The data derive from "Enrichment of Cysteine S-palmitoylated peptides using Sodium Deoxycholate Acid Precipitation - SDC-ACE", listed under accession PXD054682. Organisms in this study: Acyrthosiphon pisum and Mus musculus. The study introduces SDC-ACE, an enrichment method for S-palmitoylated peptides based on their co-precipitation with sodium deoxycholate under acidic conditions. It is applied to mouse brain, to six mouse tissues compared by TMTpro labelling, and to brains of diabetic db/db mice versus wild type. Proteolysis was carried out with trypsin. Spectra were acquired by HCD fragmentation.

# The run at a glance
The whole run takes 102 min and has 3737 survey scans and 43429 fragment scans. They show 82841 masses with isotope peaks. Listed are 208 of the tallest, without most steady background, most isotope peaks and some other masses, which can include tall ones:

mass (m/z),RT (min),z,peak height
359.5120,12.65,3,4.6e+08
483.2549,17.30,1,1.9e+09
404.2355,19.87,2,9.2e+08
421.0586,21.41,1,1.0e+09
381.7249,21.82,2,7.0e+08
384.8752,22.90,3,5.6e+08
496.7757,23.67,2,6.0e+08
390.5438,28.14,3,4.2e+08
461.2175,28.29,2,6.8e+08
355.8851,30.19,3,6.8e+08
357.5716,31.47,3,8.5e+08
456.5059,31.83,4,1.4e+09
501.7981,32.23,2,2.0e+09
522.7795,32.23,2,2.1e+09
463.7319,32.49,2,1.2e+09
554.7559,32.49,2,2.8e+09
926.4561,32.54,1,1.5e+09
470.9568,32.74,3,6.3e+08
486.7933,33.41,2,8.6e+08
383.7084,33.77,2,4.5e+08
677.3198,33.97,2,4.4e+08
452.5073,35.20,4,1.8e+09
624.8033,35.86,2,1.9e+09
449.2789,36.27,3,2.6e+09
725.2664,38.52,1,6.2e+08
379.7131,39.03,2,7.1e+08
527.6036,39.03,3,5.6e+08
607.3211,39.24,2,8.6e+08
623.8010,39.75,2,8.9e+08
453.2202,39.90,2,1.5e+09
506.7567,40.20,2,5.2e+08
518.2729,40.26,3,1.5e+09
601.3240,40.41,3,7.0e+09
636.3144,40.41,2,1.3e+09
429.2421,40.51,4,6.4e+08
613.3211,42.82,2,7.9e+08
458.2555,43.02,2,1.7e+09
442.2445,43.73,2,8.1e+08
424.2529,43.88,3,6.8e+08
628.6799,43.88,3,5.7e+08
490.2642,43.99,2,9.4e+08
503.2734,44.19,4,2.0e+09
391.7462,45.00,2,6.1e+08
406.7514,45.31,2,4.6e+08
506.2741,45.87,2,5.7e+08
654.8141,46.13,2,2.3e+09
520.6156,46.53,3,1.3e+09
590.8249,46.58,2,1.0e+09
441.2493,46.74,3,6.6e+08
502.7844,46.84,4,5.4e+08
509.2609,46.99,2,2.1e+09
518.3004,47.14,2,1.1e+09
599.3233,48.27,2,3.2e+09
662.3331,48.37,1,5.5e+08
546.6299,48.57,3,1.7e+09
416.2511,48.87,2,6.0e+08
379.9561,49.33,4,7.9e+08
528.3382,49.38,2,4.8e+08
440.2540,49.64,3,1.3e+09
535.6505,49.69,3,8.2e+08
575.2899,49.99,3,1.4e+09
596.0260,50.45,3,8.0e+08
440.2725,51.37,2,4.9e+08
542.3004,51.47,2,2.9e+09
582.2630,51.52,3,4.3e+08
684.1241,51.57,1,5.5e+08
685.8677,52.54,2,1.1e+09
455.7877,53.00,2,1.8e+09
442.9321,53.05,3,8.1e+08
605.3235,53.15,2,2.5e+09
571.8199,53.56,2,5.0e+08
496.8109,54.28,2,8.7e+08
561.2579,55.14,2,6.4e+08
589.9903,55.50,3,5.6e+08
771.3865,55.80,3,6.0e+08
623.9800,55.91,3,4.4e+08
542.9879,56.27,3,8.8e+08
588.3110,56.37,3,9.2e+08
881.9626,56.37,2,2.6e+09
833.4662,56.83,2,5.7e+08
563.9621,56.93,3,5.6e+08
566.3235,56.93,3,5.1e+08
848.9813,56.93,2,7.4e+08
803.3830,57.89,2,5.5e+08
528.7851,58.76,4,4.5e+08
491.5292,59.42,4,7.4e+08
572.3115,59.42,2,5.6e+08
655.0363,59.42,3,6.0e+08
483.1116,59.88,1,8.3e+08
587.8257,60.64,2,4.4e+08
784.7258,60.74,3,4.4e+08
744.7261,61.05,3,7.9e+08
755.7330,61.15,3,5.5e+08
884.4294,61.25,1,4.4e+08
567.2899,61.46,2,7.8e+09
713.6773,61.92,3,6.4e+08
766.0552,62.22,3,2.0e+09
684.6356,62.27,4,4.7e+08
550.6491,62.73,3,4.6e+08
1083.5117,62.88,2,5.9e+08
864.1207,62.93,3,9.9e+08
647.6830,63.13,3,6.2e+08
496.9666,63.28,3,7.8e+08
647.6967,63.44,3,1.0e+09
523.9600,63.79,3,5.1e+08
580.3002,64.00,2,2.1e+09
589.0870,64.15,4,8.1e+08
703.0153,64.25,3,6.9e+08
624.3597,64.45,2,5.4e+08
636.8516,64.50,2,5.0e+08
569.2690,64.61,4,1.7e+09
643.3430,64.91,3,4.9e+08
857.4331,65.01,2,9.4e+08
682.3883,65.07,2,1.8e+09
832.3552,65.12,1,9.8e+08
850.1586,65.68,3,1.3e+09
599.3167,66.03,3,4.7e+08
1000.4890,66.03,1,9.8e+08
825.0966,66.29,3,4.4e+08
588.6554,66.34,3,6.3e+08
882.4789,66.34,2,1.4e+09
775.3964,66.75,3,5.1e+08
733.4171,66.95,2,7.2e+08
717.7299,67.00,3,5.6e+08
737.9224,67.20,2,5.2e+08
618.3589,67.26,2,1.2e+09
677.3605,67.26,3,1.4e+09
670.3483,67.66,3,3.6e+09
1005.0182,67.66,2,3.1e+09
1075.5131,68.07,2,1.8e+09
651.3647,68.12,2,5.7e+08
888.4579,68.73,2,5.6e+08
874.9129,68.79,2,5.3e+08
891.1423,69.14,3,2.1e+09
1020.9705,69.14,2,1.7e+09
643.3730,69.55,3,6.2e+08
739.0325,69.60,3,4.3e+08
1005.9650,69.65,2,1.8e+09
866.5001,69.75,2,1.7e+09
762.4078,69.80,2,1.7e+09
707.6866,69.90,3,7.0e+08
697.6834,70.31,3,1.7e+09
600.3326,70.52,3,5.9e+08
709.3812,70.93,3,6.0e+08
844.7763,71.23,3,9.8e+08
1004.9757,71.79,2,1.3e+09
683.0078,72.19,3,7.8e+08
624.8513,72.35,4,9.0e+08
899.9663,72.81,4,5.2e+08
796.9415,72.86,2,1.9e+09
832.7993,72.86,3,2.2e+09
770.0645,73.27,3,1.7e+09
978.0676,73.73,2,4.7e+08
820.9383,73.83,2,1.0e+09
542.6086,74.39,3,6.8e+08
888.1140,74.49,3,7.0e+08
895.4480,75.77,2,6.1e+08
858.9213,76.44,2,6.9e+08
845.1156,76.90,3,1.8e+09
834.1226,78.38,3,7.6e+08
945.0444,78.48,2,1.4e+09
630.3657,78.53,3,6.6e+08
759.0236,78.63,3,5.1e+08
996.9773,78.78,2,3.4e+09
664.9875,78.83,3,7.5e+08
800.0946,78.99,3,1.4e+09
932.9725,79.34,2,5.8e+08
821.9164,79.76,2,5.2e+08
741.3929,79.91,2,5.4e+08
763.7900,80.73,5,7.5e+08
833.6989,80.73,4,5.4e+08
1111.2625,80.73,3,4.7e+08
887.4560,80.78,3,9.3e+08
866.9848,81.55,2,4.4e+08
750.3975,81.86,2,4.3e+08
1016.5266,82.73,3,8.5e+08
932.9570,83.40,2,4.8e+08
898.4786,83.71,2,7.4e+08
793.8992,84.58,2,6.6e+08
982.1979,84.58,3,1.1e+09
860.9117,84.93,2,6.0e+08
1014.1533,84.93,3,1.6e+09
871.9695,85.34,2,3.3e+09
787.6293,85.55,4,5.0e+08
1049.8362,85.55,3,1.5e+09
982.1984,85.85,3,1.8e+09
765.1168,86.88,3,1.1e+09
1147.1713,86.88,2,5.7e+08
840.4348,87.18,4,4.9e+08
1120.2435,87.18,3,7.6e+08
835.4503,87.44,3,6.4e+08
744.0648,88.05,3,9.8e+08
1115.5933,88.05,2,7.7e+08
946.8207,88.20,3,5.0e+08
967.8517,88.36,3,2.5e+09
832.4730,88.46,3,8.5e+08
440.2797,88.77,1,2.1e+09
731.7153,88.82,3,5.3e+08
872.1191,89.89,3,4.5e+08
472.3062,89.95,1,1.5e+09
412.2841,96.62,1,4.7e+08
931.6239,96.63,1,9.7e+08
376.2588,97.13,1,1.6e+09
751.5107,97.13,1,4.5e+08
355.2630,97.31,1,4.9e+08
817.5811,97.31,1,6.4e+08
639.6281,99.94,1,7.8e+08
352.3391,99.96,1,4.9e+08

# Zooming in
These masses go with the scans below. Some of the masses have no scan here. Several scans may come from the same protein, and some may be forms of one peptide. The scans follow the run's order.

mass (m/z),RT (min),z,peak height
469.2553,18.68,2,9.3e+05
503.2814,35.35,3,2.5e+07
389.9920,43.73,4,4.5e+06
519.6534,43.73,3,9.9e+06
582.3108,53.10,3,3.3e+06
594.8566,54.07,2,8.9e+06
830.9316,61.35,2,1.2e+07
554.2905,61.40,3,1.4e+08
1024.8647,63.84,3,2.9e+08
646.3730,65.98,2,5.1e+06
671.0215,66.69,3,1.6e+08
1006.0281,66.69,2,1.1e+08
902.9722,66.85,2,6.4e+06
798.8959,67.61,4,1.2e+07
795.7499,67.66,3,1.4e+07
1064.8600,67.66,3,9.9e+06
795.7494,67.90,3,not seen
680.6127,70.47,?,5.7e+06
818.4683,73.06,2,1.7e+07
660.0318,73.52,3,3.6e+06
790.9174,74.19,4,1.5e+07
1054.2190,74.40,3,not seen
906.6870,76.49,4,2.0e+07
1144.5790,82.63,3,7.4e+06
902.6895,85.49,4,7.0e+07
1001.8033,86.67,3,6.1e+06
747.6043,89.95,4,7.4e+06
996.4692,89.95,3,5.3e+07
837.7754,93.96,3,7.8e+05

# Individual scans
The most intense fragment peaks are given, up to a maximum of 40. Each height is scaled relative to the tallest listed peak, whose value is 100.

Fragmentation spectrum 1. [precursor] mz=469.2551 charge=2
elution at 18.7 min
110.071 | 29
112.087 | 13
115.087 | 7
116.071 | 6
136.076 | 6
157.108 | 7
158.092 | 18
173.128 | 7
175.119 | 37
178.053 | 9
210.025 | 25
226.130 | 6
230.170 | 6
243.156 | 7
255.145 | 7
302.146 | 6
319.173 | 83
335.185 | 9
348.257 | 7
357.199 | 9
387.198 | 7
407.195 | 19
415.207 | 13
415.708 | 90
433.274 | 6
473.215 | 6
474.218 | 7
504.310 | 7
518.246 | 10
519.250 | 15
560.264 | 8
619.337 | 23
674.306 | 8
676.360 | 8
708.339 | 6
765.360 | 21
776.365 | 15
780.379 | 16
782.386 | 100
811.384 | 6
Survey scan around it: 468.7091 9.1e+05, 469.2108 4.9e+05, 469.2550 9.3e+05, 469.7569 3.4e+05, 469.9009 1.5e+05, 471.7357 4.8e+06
Ion assignments: 175.119 -> y(1)+ +R, 319.173 -> y(3)+ +GS, 433.274 -> b(2)+ +[+304.2071]-GA, 504.310 -> b(3)+ +A, 619.337 -> b(4)+ +D, 676.360 -> b(5)+ +G, 157.108 -> y(1)-H2O+, 158.092 -> y(1)-NH3+, 302.146 -> y(3)-NH3+, 112.087 -> immonium R-NH3
Best hit: [+304.2071]-GAADGSR (fairly confident, 95%)
Protein: Netrin receptor UNC5D (Unc5d, Q8K1S2) (or a close relative)

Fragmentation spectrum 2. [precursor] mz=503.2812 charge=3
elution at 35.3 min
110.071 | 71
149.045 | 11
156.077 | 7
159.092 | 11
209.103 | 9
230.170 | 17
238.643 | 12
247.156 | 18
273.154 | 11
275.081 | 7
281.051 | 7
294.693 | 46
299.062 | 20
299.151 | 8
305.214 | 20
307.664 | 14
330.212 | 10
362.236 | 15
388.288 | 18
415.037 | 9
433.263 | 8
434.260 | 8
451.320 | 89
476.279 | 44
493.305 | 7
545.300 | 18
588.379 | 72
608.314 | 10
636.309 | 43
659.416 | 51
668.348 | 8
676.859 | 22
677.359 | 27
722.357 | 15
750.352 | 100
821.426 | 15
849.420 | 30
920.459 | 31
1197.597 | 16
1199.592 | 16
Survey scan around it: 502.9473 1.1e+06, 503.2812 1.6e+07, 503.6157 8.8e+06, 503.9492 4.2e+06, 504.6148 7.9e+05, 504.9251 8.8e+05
Ion assignments: 451.320 -> y(1)+ +K[+304.2071], 588.379 -> y(2)+ +H, 294.693 -> y(2)++, 659.416 -> y(3)+ +A, 330.212 -> y(3)++, 362.236 -> b(1)+ +[+304.2071]-G, 476.279 -> b(2)+ +N, 636.309 -> b(3)+ +C[+57.0215], 750.352 -> b(4)+ +N, 849.420 -> b(5)+ +V, 920.459 -> b(6)+ +A, 608.314 -> a(3)+, 722.357 -> a(4)+, 821.426 -> a(5)+, 209.103 -> internal-AH, 275.081 -> internal-NC[+57.0215], 110.071 -> immonium H, 305.214 -> whole tag
Best hit: [+304.2071]-GNC[+57.0215]NVAHK[+304.2071] (confident, 99%)
Protein: ATP-sensitive inward rectifier potassium channel 11 (Kcnj11, Q61743)

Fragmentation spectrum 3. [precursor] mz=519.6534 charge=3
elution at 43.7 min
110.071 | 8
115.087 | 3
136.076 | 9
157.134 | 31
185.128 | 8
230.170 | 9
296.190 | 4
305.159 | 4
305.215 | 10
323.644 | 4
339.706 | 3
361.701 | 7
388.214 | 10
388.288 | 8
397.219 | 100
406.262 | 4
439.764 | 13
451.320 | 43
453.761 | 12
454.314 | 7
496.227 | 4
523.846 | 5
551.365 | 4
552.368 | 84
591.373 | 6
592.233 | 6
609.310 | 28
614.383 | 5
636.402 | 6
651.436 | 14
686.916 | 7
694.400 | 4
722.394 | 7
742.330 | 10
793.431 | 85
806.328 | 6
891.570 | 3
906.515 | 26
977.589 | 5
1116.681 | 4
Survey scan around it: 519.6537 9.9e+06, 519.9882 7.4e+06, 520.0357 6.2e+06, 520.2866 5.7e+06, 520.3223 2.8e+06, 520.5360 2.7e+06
Ion assignments: 451.320 -> y(1)+ +K[+304.2071], 552.368 -> y(2)+ +T, 651.436 -> y(3)+ +V, 686.916 -> y(9)++, 185.128 -> b(2)+ +AI, 454.314 -> b(4)+ +IR, 591.373 -> b(5)+ +H, 296.190 -> b(5)++, 339.706 -> b(6)++ +S, 793.431 -> b(7)+ +D, 397.219 -> b(7)++, 906.515 -> b(8)+ +L, 453.761 -> b(8)++, 388.214 -> b(7)-H2O++, 157.134 -> a(2)+, 496.227 -> internal-RHSD, 110.071 -> immonium H, 305.215 -> whole tag
Best hit: AIIRHSDLVTK[+304.2071] (confident, 99%)
Protein: Acetyl-CoA carboxylase 1 (Acaca, Q5SWU9)

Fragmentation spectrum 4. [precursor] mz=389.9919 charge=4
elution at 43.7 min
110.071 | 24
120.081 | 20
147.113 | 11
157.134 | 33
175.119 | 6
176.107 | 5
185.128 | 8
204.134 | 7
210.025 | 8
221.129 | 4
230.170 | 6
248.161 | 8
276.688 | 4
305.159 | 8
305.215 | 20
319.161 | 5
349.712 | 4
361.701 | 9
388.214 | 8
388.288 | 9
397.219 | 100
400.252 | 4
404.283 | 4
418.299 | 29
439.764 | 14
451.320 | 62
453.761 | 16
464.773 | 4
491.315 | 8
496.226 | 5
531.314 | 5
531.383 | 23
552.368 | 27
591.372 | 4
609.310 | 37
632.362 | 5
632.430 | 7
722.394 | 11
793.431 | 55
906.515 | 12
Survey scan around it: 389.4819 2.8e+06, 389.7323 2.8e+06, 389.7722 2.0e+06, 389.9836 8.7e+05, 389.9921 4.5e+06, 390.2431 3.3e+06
Same neutral mass as scan 3, at another charge and at about the same time. The peaks in common include that scan's b(2)+, b(5)+, b(7)+, b(7)++, b(8)+, b(8)++, y(1)+ and y(2)+.
Ion assignments: 451.320 -> y(1)+ +K[+304.2071], 552.368 -> y(2)+ +T, 276.688 -> y(2)++, 185.128 -> b(2)+ +AI, 591.372 -> b(5)+ +IRH, 793.431 -> b(7)+ +SD, 397.219 -> b(7)++, 906.515 -> b(8)+ +L, 453.761 -> b(8)++, 388.214 -> b(7)-H2O++, 157.134 -> a(2)+, 496.226 -> internal-RHSD, 110.071 -> immonium H, 305.215 -> whole tag
Best hit: AIIRHSDLVTK[+304.2071] (confident, 99%)
Protein: Acetyl-CoA carboxylase 1 (Acaca, Q5SWU9)

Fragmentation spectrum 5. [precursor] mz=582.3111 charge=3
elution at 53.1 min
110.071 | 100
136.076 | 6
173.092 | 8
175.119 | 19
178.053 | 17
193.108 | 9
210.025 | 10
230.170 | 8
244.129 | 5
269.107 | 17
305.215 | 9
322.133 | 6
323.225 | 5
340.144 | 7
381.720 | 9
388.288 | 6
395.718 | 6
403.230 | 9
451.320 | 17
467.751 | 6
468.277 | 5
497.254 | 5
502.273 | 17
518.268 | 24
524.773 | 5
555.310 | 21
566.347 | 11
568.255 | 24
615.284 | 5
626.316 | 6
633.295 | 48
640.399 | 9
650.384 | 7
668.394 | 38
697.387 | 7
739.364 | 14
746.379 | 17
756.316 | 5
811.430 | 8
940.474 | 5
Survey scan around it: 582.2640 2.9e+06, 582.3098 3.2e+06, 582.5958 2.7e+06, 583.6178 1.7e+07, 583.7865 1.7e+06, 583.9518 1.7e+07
Ion assignments: 451.320 -> y(1)+ +K[+304.2071], 566.347 -> y(2)+ +D, 697.387 -> y(3)+ +M, 811.430 -> y(4)+ +N, 940.474 -> y(5)+ +E, 468.277 -> b(1)+ +[+304.2071]-Y, 555.310 -> b(2)+ +S, 668.394 -> b(3)+ +L, 403.230 -> b(4)++ +H, 467.751 -> b(5)++ +E, 524.773 -> b(6)++ +N, 650.384 -> b(3)-H2O+, 640.399 -> a(3)+, 110.071 -> immonium H, 136.076 -> immonium Y, 305.215 -> whole tag
Best hit: [+304.2071]-YSLHENMDK[+304.2071] (confident, 99%)
Protein: Monoacylglycerol lipase ABHD6 (Abhd6, Q8R2Y0)

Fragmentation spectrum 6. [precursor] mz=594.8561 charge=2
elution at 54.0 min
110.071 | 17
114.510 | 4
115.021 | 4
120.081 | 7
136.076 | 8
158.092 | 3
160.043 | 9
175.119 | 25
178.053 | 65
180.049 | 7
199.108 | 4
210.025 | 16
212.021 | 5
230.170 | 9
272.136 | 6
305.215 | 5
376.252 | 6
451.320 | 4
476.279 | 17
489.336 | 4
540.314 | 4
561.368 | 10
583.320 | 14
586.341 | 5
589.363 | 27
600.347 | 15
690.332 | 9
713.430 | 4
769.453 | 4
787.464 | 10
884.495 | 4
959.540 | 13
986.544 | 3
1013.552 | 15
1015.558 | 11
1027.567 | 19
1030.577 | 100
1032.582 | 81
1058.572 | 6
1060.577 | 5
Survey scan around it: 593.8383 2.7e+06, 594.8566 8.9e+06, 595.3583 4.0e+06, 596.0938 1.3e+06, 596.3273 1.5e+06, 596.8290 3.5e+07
Ion assignments: 175.119 -> y(1)+ +R, 600.347 -> y(5)+, 713.430 -> y(6)+ +I, 476.279 -> b(2)+ +[+304.2071]-GN, 589.363 -> b(3)+ +I, 787.464 -> b(5)+ +PT, 158.092 -> y(1)-NH3+, 272.136 -> y(2)-NH3+, 583.320 -> y(5)-NH3+, 769.453 -> b(5)-H2O+, 561.368 -> a(3)+, 586.341 -> precursor-NH3++, 305.215 -> whole tag
Best hit: [+304.2071]-GNIPTLNR (confident, 99%)
Protein: Acetyl-CoA carboxylase 1 (Acaca, Q5SWU9)

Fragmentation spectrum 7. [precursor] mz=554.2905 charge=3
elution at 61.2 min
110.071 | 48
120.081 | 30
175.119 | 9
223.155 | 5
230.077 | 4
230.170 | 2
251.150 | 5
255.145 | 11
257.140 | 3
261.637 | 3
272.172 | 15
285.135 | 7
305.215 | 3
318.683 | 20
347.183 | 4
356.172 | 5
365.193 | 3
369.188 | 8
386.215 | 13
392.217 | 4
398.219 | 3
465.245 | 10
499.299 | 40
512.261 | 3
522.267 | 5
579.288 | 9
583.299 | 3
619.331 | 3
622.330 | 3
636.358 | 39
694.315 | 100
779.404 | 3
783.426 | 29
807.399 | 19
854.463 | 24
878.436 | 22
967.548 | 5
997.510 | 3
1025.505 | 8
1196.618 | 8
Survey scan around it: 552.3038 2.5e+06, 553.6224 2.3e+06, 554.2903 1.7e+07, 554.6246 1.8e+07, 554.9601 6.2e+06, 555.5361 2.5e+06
Ion assignments: 175.119 -> y(1)+ +R, 272.172 -> y(2)+ +P, 386.215 -> y(3)+ +N, 499.299 -> y(4)+ +L, 636.358 -> y(5)+ +H, 318.683 -> y(5)++, 783.426 -> y(6)+ +F, 392.217 -> y(6)++, 854.463 -> y(7)+ +A, 967.548 -> y(8)+ +I, 1196.618 -> y(11)+ +GGD, 465.245 -> b(1)+ +[+304.2071]-C[+57.0215], 522.267 -> b(2)+ +G, 579.288 -> b(3)+ +G, 694.315 -> b(4)+ +D, 807.399 -> b(5)+ +I, 878.436 -> b(6)+ +A, 1025.505 -> b(7)+ +F, 255.145 -> y(2)-NH3+, 369.188 -> y(3)-NH3+, 619.331 -> y(5)-NH3+, 779.404 -> a(5)+, 997.510 -> a(7)+, 223.155 -> internal-HL-CO, 230.077 -> internal-GGD, 251.150 -> internal-HL, 257.140 -> internal-FH-CO, 285.135 -> internal-FH, 356.172 -> internal-AFH, 365.193 -> internal-HLN, 398.219 -> internal-FHL, 512.261 -> internal-FHLN, 110.071 -> immonium H, 120.081 -> immonium F, 305.215 -> whole tag
Best hit: [+304.2071]-C[+57.0215]GGDIAFHLNPR (confident, 99%)
Protein: Galectin-9 (Lgals9, O08573)

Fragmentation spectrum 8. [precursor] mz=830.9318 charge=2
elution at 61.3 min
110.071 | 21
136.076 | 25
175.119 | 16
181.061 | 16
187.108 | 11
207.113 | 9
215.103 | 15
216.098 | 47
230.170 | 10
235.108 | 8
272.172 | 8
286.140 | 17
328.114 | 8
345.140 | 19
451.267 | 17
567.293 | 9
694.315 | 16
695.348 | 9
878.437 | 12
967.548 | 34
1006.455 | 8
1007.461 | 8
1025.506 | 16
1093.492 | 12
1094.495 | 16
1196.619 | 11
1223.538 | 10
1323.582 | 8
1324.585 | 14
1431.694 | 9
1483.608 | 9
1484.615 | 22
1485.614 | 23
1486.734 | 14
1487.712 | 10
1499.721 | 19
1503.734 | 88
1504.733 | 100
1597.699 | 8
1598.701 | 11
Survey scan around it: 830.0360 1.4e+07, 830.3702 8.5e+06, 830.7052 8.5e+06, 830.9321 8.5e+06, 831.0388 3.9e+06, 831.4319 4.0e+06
Same neutral mass as scan 7, at another charge and at about the same time. Recurring here: scan 7's b(4)+, b(6)+, b(7)+, y(1)+, y(2)+, y(8)+ and y(11)+.
Ion assignments: 175.119 -> y(1)+ +R, 272.172 -> y(2)+ +P, 967.548 -> y(8)+, 1196.619 -> y(11)+ +GGD, 694.315 -> b(4)+, 878.437 -> b(6)+ +IA, 1025.506 -> b(7)+ +F, 695.348 -> b(10)++ +HLN, 1486.734 -> b(11)+ +P, 286.140 -> internal-GDI, 110.071 -> immonium H
Best hit: [+304.2071]-C[+57.0215]GGDIAFHLNPR (confident, 99%)
Protein: Galectin-9 (Lgals9, O08573)

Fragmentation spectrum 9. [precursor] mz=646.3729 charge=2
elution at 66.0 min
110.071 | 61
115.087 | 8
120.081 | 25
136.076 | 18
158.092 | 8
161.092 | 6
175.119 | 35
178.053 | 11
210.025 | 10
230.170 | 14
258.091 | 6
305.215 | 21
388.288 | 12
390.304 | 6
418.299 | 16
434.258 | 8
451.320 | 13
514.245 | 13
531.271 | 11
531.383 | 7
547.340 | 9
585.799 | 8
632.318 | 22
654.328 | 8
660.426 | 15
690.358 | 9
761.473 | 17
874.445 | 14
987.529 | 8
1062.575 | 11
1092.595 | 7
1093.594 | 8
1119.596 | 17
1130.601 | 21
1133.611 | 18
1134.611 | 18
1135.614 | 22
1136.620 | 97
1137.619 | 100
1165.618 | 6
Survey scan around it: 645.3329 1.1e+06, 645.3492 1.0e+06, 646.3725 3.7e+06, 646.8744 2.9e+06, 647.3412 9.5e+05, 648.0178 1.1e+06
Ion assignments: 175.119 -> y(1)+ +R, 531.271 -> y(4)+ +PC[+57.0215]V, 632.318 -> y(5)+ +T, 874.445 -> y(7)+ +LE, 418.299 -> b(1)+ +[+304.2071]-L, 531.383 -> b(2)+ +L, 660.426 -> b(3)+ +E, 761.473 -> b(4)+ +T, 158.092 -> y(1)-NH3+, 514.245 -> y(4)-NH3+, 390.304 -> a(1)+, 305.215 -> whole tag
Best hit: [+304.2071]-LLETPC[+57.0215]VR (confident, 99%)
Protein: Protein-cysteine N-palmitoyltransferase HHAT (Hhat, Q8BMT9)

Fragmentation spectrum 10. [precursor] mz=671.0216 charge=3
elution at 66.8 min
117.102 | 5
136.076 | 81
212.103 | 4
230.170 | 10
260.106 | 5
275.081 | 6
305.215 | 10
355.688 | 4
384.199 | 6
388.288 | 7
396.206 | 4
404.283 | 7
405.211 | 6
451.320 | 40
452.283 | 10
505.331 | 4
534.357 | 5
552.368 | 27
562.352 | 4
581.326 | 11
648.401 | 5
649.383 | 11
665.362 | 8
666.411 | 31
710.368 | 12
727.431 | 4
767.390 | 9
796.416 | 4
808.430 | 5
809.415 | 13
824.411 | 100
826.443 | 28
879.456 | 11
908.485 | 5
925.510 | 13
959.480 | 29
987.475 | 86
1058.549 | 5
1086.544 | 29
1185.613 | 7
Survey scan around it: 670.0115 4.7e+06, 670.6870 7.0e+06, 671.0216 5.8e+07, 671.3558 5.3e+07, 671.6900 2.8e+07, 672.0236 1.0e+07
Ion assignments: 451.320 -> y(1)+ +K[+304.2071], 552.368 -> y(2)+ +T, 666.411 -> y(3)+ +N, 826.443 -> y(4)+ +C[+57.0215], 925.510 -> y(5)+ +V, 452.283 -> b(1)+ +[+304.2071]-F, 581.326 -> b(2)+ +E, 710.368 -> b(3)+ +E, 767.390 -> b(4)+ +G, 824.411 -> b(5)+ +G, 987.475 -> b(6)+ +Y, 1086.544 -> b(7)+ +V, 1185.613 -> b(8)+ +V, 534.357 -> y(2)-H2O+, 648.401 -> y(3)-H2O+, 649.383 -> y(3)-NH3+, 808.430 -> y(4)-H2O+, 809.415 -> y(4)-NH3+, 405.211 -> y(4)-NH3++, 908.485 -> y(5)-NH3+, 796.416 -> a(5)+, 959.480 -> a(6)+, 1058.549 -> a(7)+, 260.106 -> internal-VC[+57.0215], 275.081 -> internal-C[+57.0215]N, 136.076 -> immonium Y, 305.215 -> whole tag
Best hit: [+304.2071]-FEEGGYVVC[+57.0215]NTK[+304.2071] (confident, 99%)
Protein: Galectin-9 (Lgals9, O08573)

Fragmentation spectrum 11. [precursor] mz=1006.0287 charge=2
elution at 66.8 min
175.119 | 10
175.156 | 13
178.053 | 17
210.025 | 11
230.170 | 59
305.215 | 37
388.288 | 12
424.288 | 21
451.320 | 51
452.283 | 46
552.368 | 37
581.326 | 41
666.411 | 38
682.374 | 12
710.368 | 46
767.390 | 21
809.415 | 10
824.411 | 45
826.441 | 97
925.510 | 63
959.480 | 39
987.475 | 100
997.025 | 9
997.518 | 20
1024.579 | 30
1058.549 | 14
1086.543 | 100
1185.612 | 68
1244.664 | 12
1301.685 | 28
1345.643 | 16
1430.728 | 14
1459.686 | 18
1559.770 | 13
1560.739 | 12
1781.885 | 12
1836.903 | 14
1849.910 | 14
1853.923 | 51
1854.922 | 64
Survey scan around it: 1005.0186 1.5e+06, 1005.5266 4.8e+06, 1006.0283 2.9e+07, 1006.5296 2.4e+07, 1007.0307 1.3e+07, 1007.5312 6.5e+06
Same neutral mass as scan 10, in a different charge state and at about the same time. Shared peaks include scan 10's b(6)+, b(7)+, b(8)+, y(1)+, y(2)+, y(3)+, y(4)+ and y(5)+.
Ion assignments: 451.320 -> y(1)+ +K[+304.2071], 552.368 -> y(2)+ +T, 666.411 -> y(3)+ +N, 826.441 -> y(4)+ +C[+57.0215], 925.510 -> y(5)+ +V, 1024.579 -> y(6)+ +V, 1244.664 -> y(8)+ +GY, 1301.685 -> y(9)+ +G, 1430.728 -> y(10)+ +E, 1559.770 -> y(11)+ +E, 452.283 -> b(1)+ +[+304.2071]-F, 581.326 -> b(2)+ +E, 710.368 -> b(3)+ +E, 767.390 -> b(4)+ +G, 824.411 -> b(5)+ +G, 987.475 -> b(6)+ +Y, 1086.543 -> b(7)+ +V, 1185.612 -> b(8)+ +V, 1345.643 -> b(9)+ +C[+57.0215], 1459.686 -> b(10)+ +N, 1560.739 -> b(11)+ +T, 809.415 -> y(4)-NH3+, 424.288 -> a(1)+, 682.374 -> a(3)+, 959.480 -> a(6)+, 1058.549 -> a(7)+, 997.025 -> precursor-H2O++, 997.518 -> precursor-NH3++, 305.215 -> whole tag
Best hit: [+304.2071]-FEEGGYVVC[+57.0215]NTK[+304.2071] (confident, 99%)
Protein: Galectin-9 (Lgals9, O08573)

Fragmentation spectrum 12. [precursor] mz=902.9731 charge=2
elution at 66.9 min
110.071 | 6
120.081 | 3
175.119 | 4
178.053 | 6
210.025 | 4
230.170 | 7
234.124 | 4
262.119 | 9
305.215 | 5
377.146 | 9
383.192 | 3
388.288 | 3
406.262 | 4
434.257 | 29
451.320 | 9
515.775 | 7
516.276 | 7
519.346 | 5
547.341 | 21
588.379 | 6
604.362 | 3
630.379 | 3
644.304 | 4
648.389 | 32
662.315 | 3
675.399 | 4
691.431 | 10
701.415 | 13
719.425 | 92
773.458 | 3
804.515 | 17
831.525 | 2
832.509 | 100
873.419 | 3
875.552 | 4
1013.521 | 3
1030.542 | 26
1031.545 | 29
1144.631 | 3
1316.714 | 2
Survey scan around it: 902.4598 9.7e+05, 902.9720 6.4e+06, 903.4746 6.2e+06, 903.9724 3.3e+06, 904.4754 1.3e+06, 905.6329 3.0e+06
Ion assignments: 451.320 -> y(1)+ +K[+304.2071], 588.379 -> y(2)+ +H, 773.458 -> y(4)+ +AN, 1030.542 -> y(6)+ +PC[+57.0215], 515.775 -> y(6)++, 262.119 -> b(2)+ +NF, 377.146 -> b(3)+ +D, 662.315 -> b(6)+ +LTA, 1013.521 -> y(6)-NH3+, 644.304 -> b(6)-H2O+, 234.124 -> a(2)+, 110.071 -> immonium H, 120.081 -> immonium F, 305.215 -> whole tag, 516.276 -> y(6)++ isotope, 1031.545 -> y(6)+ isotope
Best hit: NFDLTAIPC[+57.0215]ANHK[+304.2071] (confident, 99%)
Protein: Acetyl-CoA carboxylase 1 (Acaca, Q5SWU9)

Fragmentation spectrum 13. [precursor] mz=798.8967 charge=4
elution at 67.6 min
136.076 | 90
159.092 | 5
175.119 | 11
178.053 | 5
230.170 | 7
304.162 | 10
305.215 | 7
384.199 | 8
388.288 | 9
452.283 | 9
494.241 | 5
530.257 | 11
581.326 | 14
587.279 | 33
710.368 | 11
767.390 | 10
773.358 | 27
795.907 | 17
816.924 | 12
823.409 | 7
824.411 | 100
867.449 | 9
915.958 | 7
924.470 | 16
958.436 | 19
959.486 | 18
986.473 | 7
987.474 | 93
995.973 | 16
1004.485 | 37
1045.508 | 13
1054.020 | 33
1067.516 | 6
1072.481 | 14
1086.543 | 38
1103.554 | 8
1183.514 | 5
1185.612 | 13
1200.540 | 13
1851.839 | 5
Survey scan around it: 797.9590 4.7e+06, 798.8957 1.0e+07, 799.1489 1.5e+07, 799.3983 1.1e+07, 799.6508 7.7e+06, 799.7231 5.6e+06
Against scan 10, this peptide measures about 1181.51 Da heavier. Shared peaks include scan 10's b(1)+, b(2)+, b(3)+, b(4)+, b(5)+, b(6)+, b(7)+ and b(8)+.
Ion assignments: 175.119 -> y(1)+ +R, 304.162 -> y(2)+ +E, 530.257 -> y(4)+ +PE, 587.279 -> y(5)+ +G, 773.358 -> y(6)+ +W, 958.436 -> y(8)+ +GQ, 1072.481 -> y(9)+ +N, 1200.540 -> y(10)+ +Q, 816.924 -> y(11)++ +K[+304.2071], 867.449 -> y(12)++ +T, 924.470 -> y(13)++ +N, 1004.485 -> y(14)++ +C[+57.0215], 1054.020 -> y(15)++ +V, 1103.554 -> y(16)++ +V, 452.283 -> b(1)+ +[+304.2071]-F, 581.326 -> b(2)+ +E, 710.368 -> b(3)+ +E, 767.390 -> b(4)+ +G, 824.411 -> b(5)+ +G, 987.474 -> b(6)+ +Y, 1086.543 -> b(7)+ +V, 1185.612 -> b(8)+ +V, 1183.514 -> y(10)-NH3+, 915.958 -> y(13)-NH3++, 995.973 -> y(14)-NH3++, 1045.508 -> y(15)-NH3++, 959.486 -> a(6)+, 136.076 -> immonium Y, 159.092 -> immonium W, 305.215 -> whole tag
Best hit: [+304.2071]-FEEGGYVVC[+57.0215]NTK[+304.2071]QNGQWGPEER (confident, 99%)
Protein: Galectin-9 (Lgals9, O08573)

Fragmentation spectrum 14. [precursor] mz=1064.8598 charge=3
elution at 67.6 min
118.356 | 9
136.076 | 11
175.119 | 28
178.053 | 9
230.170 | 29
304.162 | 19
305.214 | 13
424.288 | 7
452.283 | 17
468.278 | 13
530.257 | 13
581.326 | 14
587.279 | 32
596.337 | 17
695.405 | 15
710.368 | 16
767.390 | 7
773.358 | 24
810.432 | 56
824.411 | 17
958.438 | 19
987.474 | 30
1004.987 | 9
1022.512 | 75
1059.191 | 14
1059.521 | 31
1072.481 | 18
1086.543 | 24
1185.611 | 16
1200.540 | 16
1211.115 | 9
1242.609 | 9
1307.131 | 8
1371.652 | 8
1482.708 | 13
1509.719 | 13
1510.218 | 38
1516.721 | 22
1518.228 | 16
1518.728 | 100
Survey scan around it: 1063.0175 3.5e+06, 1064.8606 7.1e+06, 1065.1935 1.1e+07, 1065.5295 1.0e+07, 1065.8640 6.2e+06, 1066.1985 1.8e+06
The same neutral mass as scan 13, in a different charge state and at about the same time. Recurring here: scan 13's y(1)+, y(2)+, y(4)+, y(5)+, y(6)+, y(8)+, y(9)+ and y(10)+.
Ion assignments: 175.119 -> y(1)+ +R, 304.162 -> y(2)+ +E, 530.257 -> y(4)+ +PE, 587.279 -> y(5)+ +G, 773.358 -> y(6)+ +W, 958.438 -> y(8)+ +GQ, 1072.481 -> y(9)+ +N, 1200.540 -> y(10)+ +Q, 452.283 -> b(1)+ +[+304.2071]-F, 581.326 -> b(2)+ +E, 710.368 -> b(3)+ +E, 767.390 -> b(4)+ +G, 824.411 -> b(5)+ +G, 987.474 -> b(6)+ +Y, 1086.543 -> b(7)+ +V, 1185.611 -> b(8)+ +V, 1509.719 -> b(21)++, 424.288 -> a(1)+, 1059.191 -> precursor-NH3+++, 136.076 -> immonium Y, 305.214 -> whole tag, 1059.521 -> precursor-NH3+++ isotope, 1510.218 -> b(21)++ isotope
Best hit: [+304.2071]-FEEGGYVVC[+57.0215]NTK[+304.2071]QNGQWGPEER (confident, 99%)
Protein: Galectin-9 (Lgals9, O08573)

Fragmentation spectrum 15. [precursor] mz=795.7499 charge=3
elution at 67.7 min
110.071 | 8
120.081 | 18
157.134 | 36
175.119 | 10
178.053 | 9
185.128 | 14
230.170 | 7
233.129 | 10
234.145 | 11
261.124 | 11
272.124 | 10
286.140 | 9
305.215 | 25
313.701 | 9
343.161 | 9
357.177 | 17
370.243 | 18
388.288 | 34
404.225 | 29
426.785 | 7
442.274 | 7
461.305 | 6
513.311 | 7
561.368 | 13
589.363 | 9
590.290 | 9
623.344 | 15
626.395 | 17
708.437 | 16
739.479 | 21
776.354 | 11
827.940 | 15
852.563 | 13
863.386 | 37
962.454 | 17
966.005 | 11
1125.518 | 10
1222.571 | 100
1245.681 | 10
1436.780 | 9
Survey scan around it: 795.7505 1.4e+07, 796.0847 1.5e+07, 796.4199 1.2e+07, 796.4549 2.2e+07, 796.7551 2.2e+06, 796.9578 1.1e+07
Ion assignments: 175.119 -> y(1)+ +R, 404.225 -> y(4)+ +AAS, 590.290 -> y(6)+ +AD, 776.354 -> y(8)+ +GE, 863.386 -> y(9)+ +S, 962.454 -> y(10)+ +V, 1125.518 -> y(11)+ +Y, 1222.571 -> y(12)+ +P, 827.940 -> y(13)++ +K[+304.2071], 185.128 -> b(2)+ +AI, 357.177 -> b(4)+ +GD, 157.134 -> a(2)+, 233.129 -> internal-PY-CO, 261.124 -> internal-PY, 272.124 -> internal-GDV, 286.140 -> internal-IGD, 561.368 -> internal-QK[+304.2071], 708.437 -> internal-FQK[+304.2071], 120.081 -> immonium F, 305.215 -> whole tag
Best hit: AIGDVFQK[+304.2071]PYVSGEADAASR (confident, 99%)
Protein: Protein phosphatase 1F (Ppm1f, Q8CGA0)

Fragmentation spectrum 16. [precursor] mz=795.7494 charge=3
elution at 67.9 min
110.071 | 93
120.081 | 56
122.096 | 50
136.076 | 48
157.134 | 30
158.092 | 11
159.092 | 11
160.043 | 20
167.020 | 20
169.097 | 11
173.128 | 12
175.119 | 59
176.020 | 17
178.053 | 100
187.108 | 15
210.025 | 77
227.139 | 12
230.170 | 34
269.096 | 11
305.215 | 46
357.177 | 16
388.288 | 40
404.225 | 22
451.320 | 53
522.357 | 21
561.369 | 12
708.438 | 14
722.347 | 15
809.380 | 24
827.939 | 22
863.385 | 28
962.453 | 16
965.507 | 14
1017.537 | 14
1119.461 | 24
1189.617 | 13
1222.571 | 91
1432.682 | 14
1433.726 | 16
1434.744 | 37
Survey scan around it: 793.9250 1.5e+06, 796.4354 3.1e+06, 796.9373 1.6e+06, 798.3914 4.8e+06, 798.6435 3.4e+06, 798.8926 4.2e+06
Same precursor as scan 15 and at about the same time. Shared peaks include that scan's b(4)+, y(1)+, y(4)+, y(9)+, y(10)+, y(12)+ and y(13)++.
Ion assignments: 175.119 -> y(1)+ +R, 404.225 -> y(4)+ +AAS, 863.385 -> y(9)+, 962.453 -> y(10)+ +V, 1222.571 -> y(12)+ +PY, 827.939 -> y(13)++ +K[+304.2071], 965.507 -> y(15)++ +FQ, 357.177 -> b(4)+, 158.092 -> y(1)-NH3+, 157.134 -> a(2)+, 708.438 -> internal-FQK[+304.2071], 120.081 -> immonium F, 136.076 -> immonium Y, 305.215 -> whole tag
Best hit: AIGDVFQK[+304.2071]PYVSGEADAASR (fairly confident, 90%)
Protein: Protein phosphatase 1F (Ppm1f, Q8CGA0)

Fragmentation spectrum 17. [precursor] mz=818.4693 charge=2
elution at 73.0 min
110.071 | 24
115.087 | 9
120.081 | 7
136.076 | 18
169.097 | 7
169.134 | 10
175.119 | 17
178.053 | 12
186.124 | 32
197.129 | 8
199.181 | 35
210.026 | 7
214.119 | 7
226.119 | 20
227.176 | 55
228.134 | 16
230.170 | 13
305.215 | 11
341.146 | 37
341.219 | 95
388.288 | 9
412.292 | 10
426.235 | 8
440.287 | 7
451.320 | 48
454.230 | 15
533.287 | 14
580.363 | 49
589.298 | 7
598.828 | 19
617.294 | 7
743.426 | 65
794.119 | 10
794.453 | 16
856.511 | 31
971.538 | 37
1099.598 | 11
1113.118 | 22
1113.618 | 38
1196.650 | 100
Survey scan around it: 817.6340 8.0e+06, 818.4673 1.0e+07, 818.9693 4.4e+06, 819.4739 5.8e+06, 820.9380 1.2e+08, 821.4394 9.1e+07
Ion assignments: 451.320 -> y(1)+ +K[+304.2071], 580.363 -> y(2)+ +E, 743.426 -> y(3)+ +Y, 856.511 -> y(4)+ +L, 971.538 -> y(5)+ +D, 1099.598 -> y(6)+ +Q, 1196.650 -> y(7)+ +P, 598.828 -> y(7)++, 227.176 -> b(2)+ +IL, 341.219 -> b(3)+ +N, 440.287 -> b(4)+ +V, 199.181 -> a(2)+, 412.292 -> a(4)+, 169.134 -> internal-VP-CO, 186.124 -> internal-NV-CO, 197.129 -> internal-VP, 214.119 -> internal-NV, 226.119 -> internal-PQ, 228.134 -> internal-LN, 341.146 -> internal-PQD, 454.230 -> internal-PQDL, 617.294 -> internal-PQDLY, 136.076 -> immonium Y, 305.215 -> whole tag
Best hit: ILNVPQDLYEK[+304.2071] (confident, 99%)
Protein: Acetyl-CoA carboxylase 1 (Acaca, Q5SWU9)

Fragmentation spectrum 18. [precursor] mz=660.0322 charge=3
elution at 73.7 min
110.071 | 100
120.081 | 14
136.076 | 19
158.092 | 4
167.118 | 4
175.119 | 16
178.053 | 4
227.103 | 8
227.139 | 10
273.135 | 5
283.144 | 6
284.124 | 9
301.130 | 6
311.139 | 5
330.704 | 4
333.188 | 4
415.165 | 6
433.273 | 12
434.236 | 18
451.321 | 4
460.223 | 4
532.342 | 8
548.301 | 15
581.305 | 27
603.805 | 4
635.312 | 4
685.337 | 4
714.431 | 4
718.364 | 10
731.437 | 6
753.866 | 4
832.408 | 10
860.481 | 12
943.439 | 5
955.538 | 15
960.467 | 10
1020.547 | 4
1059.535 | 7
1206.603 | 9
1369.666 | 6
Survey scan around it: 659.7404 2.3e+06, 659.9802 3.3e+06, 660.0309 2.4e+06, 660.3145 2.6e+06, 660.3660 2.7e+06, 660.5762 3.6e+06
Ion assignments: 175.119 -> y(1)+ +R, 433.273 -> b(1)+ +[+304.2071]-Q, 532.342 -> b(2)+ +V, 731.437 -> b(4)+ +QA, 860.481 -> b(5)+ +E, 158.092 -> y(1)-NH3+, 714.431 -> y(6)-CH4SO+, 955.538 -> y(9)-CH4SO+, 120.081 -> immonium F
Best hit: [+304.2071]-QVQAEVPGSPIFVM[+15.9949]R (leaning, 65%)
Protein: Acetyl-CoA carboxylase 1 (Acaca, Q5SWU9), if the peptide is right

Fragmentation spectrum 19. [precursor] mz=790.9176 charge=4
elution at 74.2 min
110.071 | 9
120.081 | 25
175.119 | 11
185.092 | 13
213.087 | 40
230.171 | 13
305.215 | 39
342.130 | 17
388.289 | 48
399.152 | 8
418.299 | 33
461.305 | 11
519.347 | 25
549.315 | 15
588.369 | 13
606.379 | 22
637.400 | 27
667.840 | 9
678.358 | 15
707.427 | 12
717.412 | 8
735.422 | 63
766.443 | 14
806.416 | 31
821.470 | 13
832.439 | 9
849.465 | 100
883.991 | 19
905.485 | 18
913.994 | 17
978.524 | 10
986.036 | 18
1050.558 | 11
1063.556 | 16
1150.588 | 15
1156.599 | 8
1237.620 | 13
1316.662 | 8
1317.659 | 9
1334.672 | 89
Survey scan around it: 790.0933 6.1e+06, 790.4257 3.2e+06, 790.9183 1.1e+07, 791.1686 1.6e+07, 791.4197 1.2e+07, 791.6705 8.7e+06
Ion assignments: 175.119 -> y(1)+ +R, 549.315 -> y(4)+ +LNF, 678.358 -> y(5)+ +E, 806.416 -> y(6)+ +Q, 905.485 -> y(7)+ +V, 1063.556 -> y(9)+ +GT, 1150.588 -> y(10)+ +S, 1237.620 -> y(11)+ +S, 1334.672 -> y(12)+ +P, 667.840 -> y(12)++, 883.991 -> y(13)++ +K[+304.2071], 986.036 -> y(15)++ +GF, 1050.558 -> y(16)++ +E, 1156.599 -> y(18)++ +PD, 418.299 -> b(1)+ +[+304.2071]-I, 519.347 -> b(2)+ +T, 606.379 -> b(3)+ +S, 735.422 -> b(4)+ +E, 849.465 -> b(5)+ +N, 913.994 -> b(11)++, 1316.662 -> y(12)-H2O+, 588.369 -> b(3)-H2O+, 717.412 -> b(4)-H2O+, 832.439 -> b(5)-NH3+, 707.427 -> a(4)+, 821.470 -> a(5)+, 185.092 -> internal-PS, 213.087 -> internal-PD, 342.130 -> internal-PDE, 399.152 -> internal-PDEG, 637.400 -> internal-GFK[+304.2071], 766.443 -> internal-EGFK[+304.2071], 978.524 -> internal-PDEGFK[+304.2071], 120.081 -> immonium F, 305.215 -> whole tag, 1317.659 -> y(12)-H2O+ isotope
Best hit: [+304.2071]-ITSENPDEGFK[+304.2071]PSSGTVQELNFR (confident, 99%)
Protein: Acetyl-CoA carboxylase 1 (Acaca, Q5SWU9) (or a close relative)

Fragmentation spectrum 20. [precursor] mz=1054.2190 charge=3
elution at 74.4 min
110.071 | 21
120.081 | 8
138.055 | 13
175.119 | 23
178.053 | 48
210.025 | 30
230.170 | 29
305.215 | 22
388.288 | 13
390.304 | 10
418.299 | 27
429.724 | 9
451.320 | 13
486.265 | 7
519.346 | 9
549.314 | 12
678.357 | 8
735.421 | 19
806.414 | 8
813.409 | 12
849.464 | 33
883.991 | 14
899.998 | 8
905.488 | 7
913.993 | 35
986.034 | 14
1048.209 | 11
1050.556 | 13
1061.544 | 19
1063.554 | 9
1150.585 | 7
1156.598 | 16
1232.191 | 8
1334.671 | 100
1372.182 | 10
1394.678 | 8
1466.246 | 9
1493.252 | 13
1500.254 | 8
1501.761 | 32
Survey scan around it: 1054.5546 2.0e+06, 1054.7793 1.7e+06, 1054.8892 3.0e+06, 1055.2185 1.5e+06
The same neutral mass as scan 19, in a different charge state and at about the same time. Shared peaks include scan 19's y(7)+, y(9)+, y(10)+, y(12)+, y(13)++, y(15)++, y(16)++ and y(18)++.
Ion assignments: 175.119 -> y(1)+ +R, 549.314 -> y(4)+ +LNF, 678.357 -> y(5)+ +E, 806.414 -> y(6)+ +Q, 905.488 -> y(7)+ +V, 1063.554 -> y(9)+ +GT, 1150.585 -> y(10)+ +S, 1334.671 -> y(12)+ +PS, 883.991 -> y(13)++ +K[+304.2071], 986.034 -> y(15)++ +GF, 1050.556 -> y(16)++ +E, 1156.598 -> y(18)++ +PD, 1372.182 -> y(22)++, 418.299 -> b(1)+ +[+304.2071]-I, 519.346 -> b(2)+ +T, 735.421 -> b(4)+ +SE, 849.464 -> b(5)+ +N, 1061.544 -> b(7)+ +PD, 1394.678 -> b(10)+ +EGF, 913.993 -> b(11)++ +K[+304.2071], 390.304 -> a(1)+, 1048.209 -> precursor-H2O+++, 120.081 -> immonium F, 305.215 -> whole tag
Best hit: [+304.2071]-ITSENPDEGFK[+304.2071]PSSGTVQELNFR (confident, 99%)
Protein: Acetyl-CoA carboxylase 1 (Acaca, Q5SWU9) (or a close relative)

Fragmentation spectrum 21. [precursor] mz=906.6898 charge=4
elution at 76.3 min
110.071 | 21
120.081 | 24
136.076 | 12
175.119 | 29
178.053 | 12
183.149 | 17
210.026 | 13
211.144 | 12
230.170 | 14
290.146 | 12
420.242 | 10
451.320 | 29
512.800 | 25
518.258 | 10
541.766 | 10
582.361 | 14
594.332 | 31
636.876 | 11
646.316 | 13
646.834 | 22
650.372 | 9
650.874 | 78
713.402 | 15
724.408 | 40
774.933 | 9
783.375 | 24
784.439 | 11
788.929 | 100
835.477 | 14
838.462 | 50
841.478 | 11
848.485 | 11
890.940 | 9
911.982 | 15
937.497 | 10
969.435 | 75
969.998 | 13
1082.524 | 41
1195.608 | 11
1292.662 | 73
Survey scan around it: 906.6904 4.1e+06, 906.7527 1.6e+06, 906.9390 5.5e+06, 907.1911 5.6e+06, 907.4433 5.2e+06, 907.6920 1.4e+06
Ion assignments: 175.119 -> y(1)+ +R, 290.146 -> y(2)+ +D, 518.258 -> y(4)+ +VE, 646.316 -> y(5)+ +Q, 783.375 -> y(6)+ +H, 969.435 -> y(8)+ +GE, 1082.524 -> y(9)+ +I, 541.766 -> y(9)++, 1195.608 -> y(10)+ +L, 1292.662 -> y(11)+ +P, 646.834 -> y(11)++, 420.242 -> b(1)+ +[+304.2071]-D, 512.800 -> b(4)++ +GK[+304.2071]D, 594.332 -> b(5)++ +Y, 650.874 -> b(6)++ +I, 724.408 -> b(7)++ +F, 788.929 -> b(8)++ +E, 838.462 -> b(9)++ +V, 911.982 -> b(10)++ +M[+15.9949], 183.149 -> internal-PL-CO, 211.144 -> internal-PL, 110.071 -> immonium H, 120.081 -> immonium F, 136.076 -> immonium Y
Best hit: [+304.2071]-DGK[+304.2071]DYIFEVM[+15.9949]DC[+57.0215]SM[+15.9949]PLIGEHQVEDR (confident, 99%)
Protein: Synapsin-2 (Syn2, Q64332)

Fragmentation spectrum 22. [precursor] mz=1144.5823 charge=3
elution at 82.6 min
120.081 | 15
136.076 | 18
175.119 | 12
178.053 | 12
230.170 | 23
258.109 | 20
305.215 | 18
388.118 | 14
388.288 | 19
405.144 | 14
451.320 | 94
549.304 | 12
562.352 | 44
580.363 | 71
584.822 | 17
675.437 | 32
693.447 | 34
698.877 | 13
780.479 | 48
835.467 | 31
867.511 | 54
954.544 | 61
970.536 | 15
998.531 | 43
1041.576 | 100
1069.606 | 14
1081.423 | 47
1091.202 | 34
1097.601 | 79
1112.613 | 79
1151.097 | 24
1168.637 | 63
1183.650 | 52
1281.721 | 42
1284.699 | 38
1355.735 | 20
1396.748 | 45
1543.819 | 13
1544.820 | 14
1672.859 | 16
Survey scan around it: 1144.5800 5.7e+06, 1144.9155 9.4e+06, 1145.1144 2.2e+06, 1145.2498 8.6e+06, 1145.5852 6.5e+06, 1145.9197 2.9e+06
Ion assignments: nothing assigned
Best hit: no peptide assigned

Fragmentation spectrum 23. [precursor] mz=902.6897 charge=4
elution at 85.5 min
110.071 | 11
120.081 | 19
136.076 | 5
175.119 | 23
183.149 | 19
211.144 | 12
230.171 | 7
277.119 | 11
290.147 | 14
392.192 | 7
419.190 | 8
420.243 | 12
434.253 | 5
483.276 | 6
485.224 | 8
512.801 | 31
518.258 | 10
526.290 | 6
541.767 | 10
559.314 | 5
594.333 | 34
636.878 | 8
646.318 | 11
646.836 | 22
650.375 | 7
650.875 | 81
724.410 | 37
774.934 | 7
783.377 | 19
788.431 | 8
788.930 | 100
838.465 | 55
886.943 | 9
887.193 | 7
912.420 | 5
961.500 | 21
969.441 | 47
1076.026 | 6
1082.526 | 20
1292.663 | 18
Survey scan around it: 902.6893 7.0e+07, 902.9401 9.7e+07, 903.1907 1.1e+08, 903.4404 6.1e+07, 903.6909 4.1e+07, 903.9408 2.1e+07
Compared with scan 21, the neutral mass is about 16.00 Da lighter. Recurring here: scan 21's y(4)+, y(5)+, y(6)+, y(8)+, y(9)+, y(9)++, y(11)+ and y(11)++.
Ion assignments: 175.119 -> y(1)+ +R, 290.147 -> y(2)+ +D, 419.190 -> y(3)+ +E, 518.258 -> y(4)+ +V, 646.318 -> y(5)+ +Q, 783.377 -> y(6)+ +H, 392.192 -> y(6)++, 912.420 -> y(7)+ +E, 969.441 -> y(8)+ +G, 485.224 -> y(8)++, 1082.526 -> y(9)+ +I, 541.767 -> y(9)++, 1292.663 -> y(11)+ +PL, 646.836 -> y(11)++, 420.243 -> b(1)+ +[+304.2071]-D, 512.801 -> b(4)++ +GK[+304.2071]D, 594.333 -> b(5)++ +Y, 650.875 -> b(6)++ +I, 724.410 -> b(7)++ +F, 788.930 -> b(8)++ +E, 838.465 -> b(9)++ +V, 961.500 -> b(11)++ +MD, 1076.026 -> b(13)-H2O++, 183.149 -> internal-PL-CO, 211.144 -> internal-PL, 277.119 -> internal-FE, 110.071 -> immonium H, 120.081 -> immonium F, 136.076 -> immonium Y
Best hit: [+304.2071]-DGK[+304.2071]DYIFEVMDC[+57.0215]SM[+15.9949]PLIGEHQVEDR (fairly confident, 95%) or [+304.2071]-DGK[+304.2071]DYIFEVM[+15.9949]DC[+57.0215]SMPLIGEHQVEDR (doubtful, 5%)
The fragments leave the site open.
Protein: Synapsin-2 (Syn2, Q64332)

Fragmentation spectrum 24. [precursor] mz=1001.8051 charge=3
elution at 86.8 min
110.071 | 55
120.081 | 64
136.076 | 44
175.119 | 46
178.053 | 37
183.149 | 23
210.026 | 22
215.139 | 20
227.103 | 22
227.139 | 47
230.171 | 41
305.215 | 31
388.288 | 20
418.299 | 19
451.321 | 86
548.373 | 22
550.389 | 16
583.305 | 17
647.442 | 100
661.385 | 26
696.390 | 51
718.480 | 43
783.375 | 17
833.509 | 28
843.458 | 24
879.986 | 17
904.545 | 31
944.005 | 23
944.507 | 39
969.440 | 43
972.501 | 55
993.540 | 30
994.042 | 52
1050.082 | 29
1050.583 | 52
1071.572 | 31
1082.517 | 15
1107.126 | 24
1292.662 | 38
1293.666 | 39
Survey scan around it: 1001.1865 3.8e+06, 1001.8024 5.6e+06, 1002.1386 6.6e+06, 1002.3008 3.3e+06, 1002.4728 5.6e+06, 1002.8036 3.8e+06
Compared with scan 23, the neutral mass is about 604.34 Da lighter. Recurring here: scan 23's y(1)+, y(6)+, y(8)+, y(9)+ and y(11)+.
Ion assignments: 175.119 -> y(1)+ +R, 783.375 -> y(6)+, 969.440 -> y(8)+ +GE, 1082.517 -> y(9)+ +I, 1292.662 -> y(11)+ +PL, 583.305 -> b(2)+ +[+304.2071]-DY, 696.390 -> b(3)+ +I, 843.458 -> b(4)+ +F, 972.501 -> b(5)+ +E, 1071.572 -> b(6)+ +V, 944.507 -> a(5)+, 110.071 -> immonium H, 120.081 -> immonium F, 136.076 -> immonium Y, 305.215 -> whole tag, 1293.666 -> y(11)+ isotope
Best hit: [+304.2071]-DYIFEVM[+15.9949]DC[+57.0215]SMPLIGEHQVEDR (leaning, 65%) or [+304.2071]-DYIFEVMDC[+57.0215]SM[+15.9949]PLIGEHQVEDR (doubtful, 25%)
The fragments leave the site open.
Protein: Synapsin-2 (Syn2, Q64332)

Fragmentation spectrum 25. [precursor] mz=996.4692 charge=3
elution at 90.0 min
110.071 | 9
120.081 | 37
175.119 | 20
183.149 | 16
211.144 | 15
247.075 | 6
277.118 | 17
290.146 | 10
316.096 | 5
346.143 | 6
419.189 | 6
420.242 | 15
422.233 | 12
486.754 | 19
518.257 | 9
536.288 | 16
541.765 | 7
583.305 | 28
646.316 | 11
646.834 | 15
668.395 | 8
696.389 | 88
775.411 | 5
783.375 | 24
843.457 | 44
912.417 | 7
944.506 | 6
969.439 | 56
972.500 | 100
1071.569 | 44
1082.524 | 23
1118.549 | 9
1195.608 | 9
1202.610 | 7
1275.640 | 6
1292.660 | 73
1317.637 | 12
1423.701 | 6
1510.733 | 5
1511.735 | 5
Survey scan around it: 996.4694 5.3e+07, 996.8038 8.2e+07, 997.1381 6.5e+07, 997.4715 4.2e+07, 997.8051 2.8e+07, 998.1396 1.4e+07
Against scan 23, the neutral mass is about 620.34 Da lighter. Recurring here: that scan's y(5)+, y(6)+, y(7)+, y(8)+, y(9)+, y(9)++, y(11)+ and y(11)++.
Ion assignments: 175.119 -> y(1)+ +R, 290.146 -> y(2)+ +D, 419.189 -> y(3)+ +E, 518.257 -> y(4)+ +V, 646.316 -> y(5)+ +Q, 783.375 -> y(6)+ +H, 912.417 -> y(7)+ +E, 969.439 -> y(8)+ +G, 1082.524 -> y(9)+ +I, 541.765 -> y(9)++, 1195.608 -> y(10)+ +L, 1292.660 -> y(11)+ +P, 646.834 -> y(11)++, 1423.701 -> y(12)+ +M, 1510.733 -> y(13)+ +S, 420.242 -> b(1)+ +[+304.2071]-D, 583.305 -> b(2)+ +Y, 696.389 -> b(3)+ +I, 843.457 -> b(4)+ +F, 972.500 -> b(5)+ +E, 1071.569 -> b(6)+ +V, 1202.610 -> b(7)+ +M, 1317.637 -> b(8)+ +D, 1275.640 -> y(11)-NH3+, 668.395 -> a(3)+, 944.506 -> a(5)+, 183.149 -> internal-PL-CO, 211.144 -> internal-PL, 247.075 -> internal-MD, 277.118 -> internal-FE, 346.143 -> internal-VMD, 110.071 -> immonium H, 120.081 -> immonium F, 1511.735 -> y(13)+ isotope
Best hit: [+304.2071]-DYIFEVMDC[+57.0215]SMPLIGEHQVEDR (confident, 99%)
Protein: Synapsin-2 (Syn2, Q64332)

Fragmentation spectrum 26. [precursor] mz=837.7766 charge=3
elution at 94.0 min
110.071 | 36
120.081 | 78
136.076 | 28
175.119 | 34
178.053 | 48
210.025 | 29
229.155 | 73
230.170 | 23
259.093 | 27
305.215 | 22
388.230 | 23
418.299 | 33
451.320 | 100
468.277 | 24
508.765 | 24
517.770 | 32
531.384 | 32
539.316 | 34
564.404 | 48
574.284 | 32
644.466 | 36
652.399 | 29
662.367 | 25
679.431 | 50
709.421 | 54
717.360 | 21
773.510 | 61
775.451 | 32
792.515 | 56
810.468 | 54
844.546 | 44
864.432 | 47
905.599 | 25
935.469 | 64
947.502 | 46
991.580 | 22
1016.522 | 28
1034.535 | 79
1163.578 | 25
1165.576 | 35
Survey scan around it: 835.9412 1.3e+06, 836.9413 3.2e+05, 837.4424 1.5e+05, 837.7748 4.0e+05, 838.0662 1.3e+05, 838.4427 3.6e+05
Ion assignments: 175.119 -> y(1)+ +R, 388.230 -> y(3)+ +NV, 717.360 -> y(6)+ +NNT, 864.432 -> y(7)+ +F, 935.469 -> y(8)+ +A, 1034.535 -> y(9)+ +V, 517.770 -> y(9)++, 1163.578 -> y(10)+ +E, 418.299 -> b(1)+ +[+304.2071]-L, 531.384 -> b(2)+ +L, 644.466 -> b(3)+ +L, 773.510 -> b(4)+ +E, 844.546 -> b(5)+ +A, 991.580 -> b(6)+ +M[+15.9949], 1016.522 -> y(9)-H2O+, 508.765 -> y(9)-H2O++, 120.081 -> immonium F, 305.215 -> whole tag
Best hit: [+304.2071]-LLLEAM[+15.9949]DELEVAFNNTNVR (confident, 99%)
Protein: Acetyl-CoA carboxylase 1 (Acaca, Q5SWU9)

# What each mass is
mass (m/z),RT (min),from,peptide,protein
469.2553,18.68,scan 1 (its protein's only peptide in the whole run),[+304.2071]-GAADGSR,Unc5d (or a close relative) (rests on one peptide)
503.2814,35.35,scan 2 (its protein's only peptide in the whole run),[+304.2071]-GNC[+57.0215]NVAHK[+304.2071],Kcnj11 (rests on one peptide)
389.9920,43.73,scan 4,AIIRHSDLVTK[+304.2071],Acaca
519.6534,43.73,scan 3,AIIRHSDLVTK[+304.2071],Acaca
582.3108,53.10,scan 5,[+304.2071]-YSLHENMDK[+304.2071],Abhd6
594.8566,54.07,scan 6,[+304.2071]-GNIPTLNR,Acaca
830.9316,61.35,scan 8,[+304.2071]-C[+57.0215]GGDIAFHLNPR,Lgals9
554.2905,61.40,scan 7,[+304.2071]-C[+57.0215]GGDIAFHLNPR,Lgals9
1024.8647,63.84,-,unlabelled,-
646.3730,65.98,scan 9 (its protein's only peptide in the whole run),[+304.2071]-LLETPC[+57.0215]VR,Hhat (rests on one peptide)
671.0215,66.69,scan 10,[+304.2071]-FEEGGYVVC[+57.0215]NTK[+304.2071],Lgals9
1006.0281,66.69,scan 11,[+304.2071]-FEEGGYVVC[+57.0215]NTK[+304.2071],Lgals9
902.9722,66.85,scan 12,NFDLTAIPC[+57.0215]ANHK[+304.2071],Acaca
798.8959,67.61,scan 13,[+304.2071]-FEEGGYVVC[+57.0215]NTK[+304.2071]QNGQWGPEER,Lgals9
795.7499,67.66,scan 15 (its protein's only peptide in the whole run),AIGDVFQK[+304.2071]PYVSGEADAASR,Ppm1f (rests on one peptide)
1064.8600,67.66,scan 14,[+304.2071]-FEEGGYVVC[+57.0215]NTK[+304.2071]QNGQWGPEER,Lgals9
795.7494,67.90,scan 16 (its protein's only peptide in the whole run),AIGDVFQK[+304.2071]PYVSGEADAASR,Ppm1f (rests on one peptide)
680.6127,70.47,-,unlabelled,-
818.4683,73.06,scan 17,ILNVPQDLYEK[+304.2071],Acaca
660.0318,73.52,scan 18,[+304.2071]-QVQAEVPGSPIFVM[+15.9949]R (uncertain),"Acaca, if the peptide is right"
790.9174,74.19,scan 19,[+304.2071]-ITSENPDEGFK[+304.2071]PSSGTVQELNFR,Acaca (or a close relative)
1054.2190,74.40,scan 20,[+304.2071]-ITSENPDEGFK[+304.2071]PSSGTVQELNFR,Acaca (or a close relative)
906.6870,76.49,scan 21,[+304.2071]-DGK[+304.2071]DYIFEVM[+15.9949]DC[+57.0215]SM[+15.9949]PLIGEHQVEDR,Syn2
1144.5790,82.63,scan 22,unlabelled,-
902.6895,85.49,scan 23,[+304.2071]-DGK[+304.2071]DYIFEVMDC[+57.0215]SM[+15.9949]PLIGEHQVEDR (site uncertain),Syn2
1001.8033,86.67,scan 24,[+304.2071]-DYIFEVM[+15.9949]DC[+57.0215]SMPLIGEHQVEDR (site uncertain),Syn2
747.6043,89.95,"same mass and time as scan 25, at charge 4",[+304.2071]-DYIFEVMDC[+57.0215]SMPLIGEHQVEDR,Syn2
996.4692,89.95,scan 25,[+304.2071]-DYIFEVMDC[+57.0215]SMPLIGEHQVEDR,Syn2
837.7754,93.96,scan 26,[+304.2071]-LLLEAM[+15.9949]DELEVAFNNTNVR,Acaca

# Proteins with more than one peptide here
- Scans 3, 4, 6, 12, 17, 19, 20 and 26: 6 peptides of Acetyl-CoA carboxylase 1 (Acaca, Q5SWU9). These scans cover residues 277-287, 509-531, 1191-1198, 1387-1399, 1424-1434 and 1448-1466 of its 2345 residues. 1 of the peptides could also come from a close relative. Scan 18 may belong here too.
- Scans 7, 8, 10, 11, 13 and 14: 3 peptides of Galectin-9 (Lgals9, O08573). These scans cover residues 65-86 and 258-269 of its 353 residues.
- Scans 21, 23, 24 and 25: 2 peptides of Synapsin-2 (Syn2, Q64332). These scans cover residues 380-404 of its 586 residues.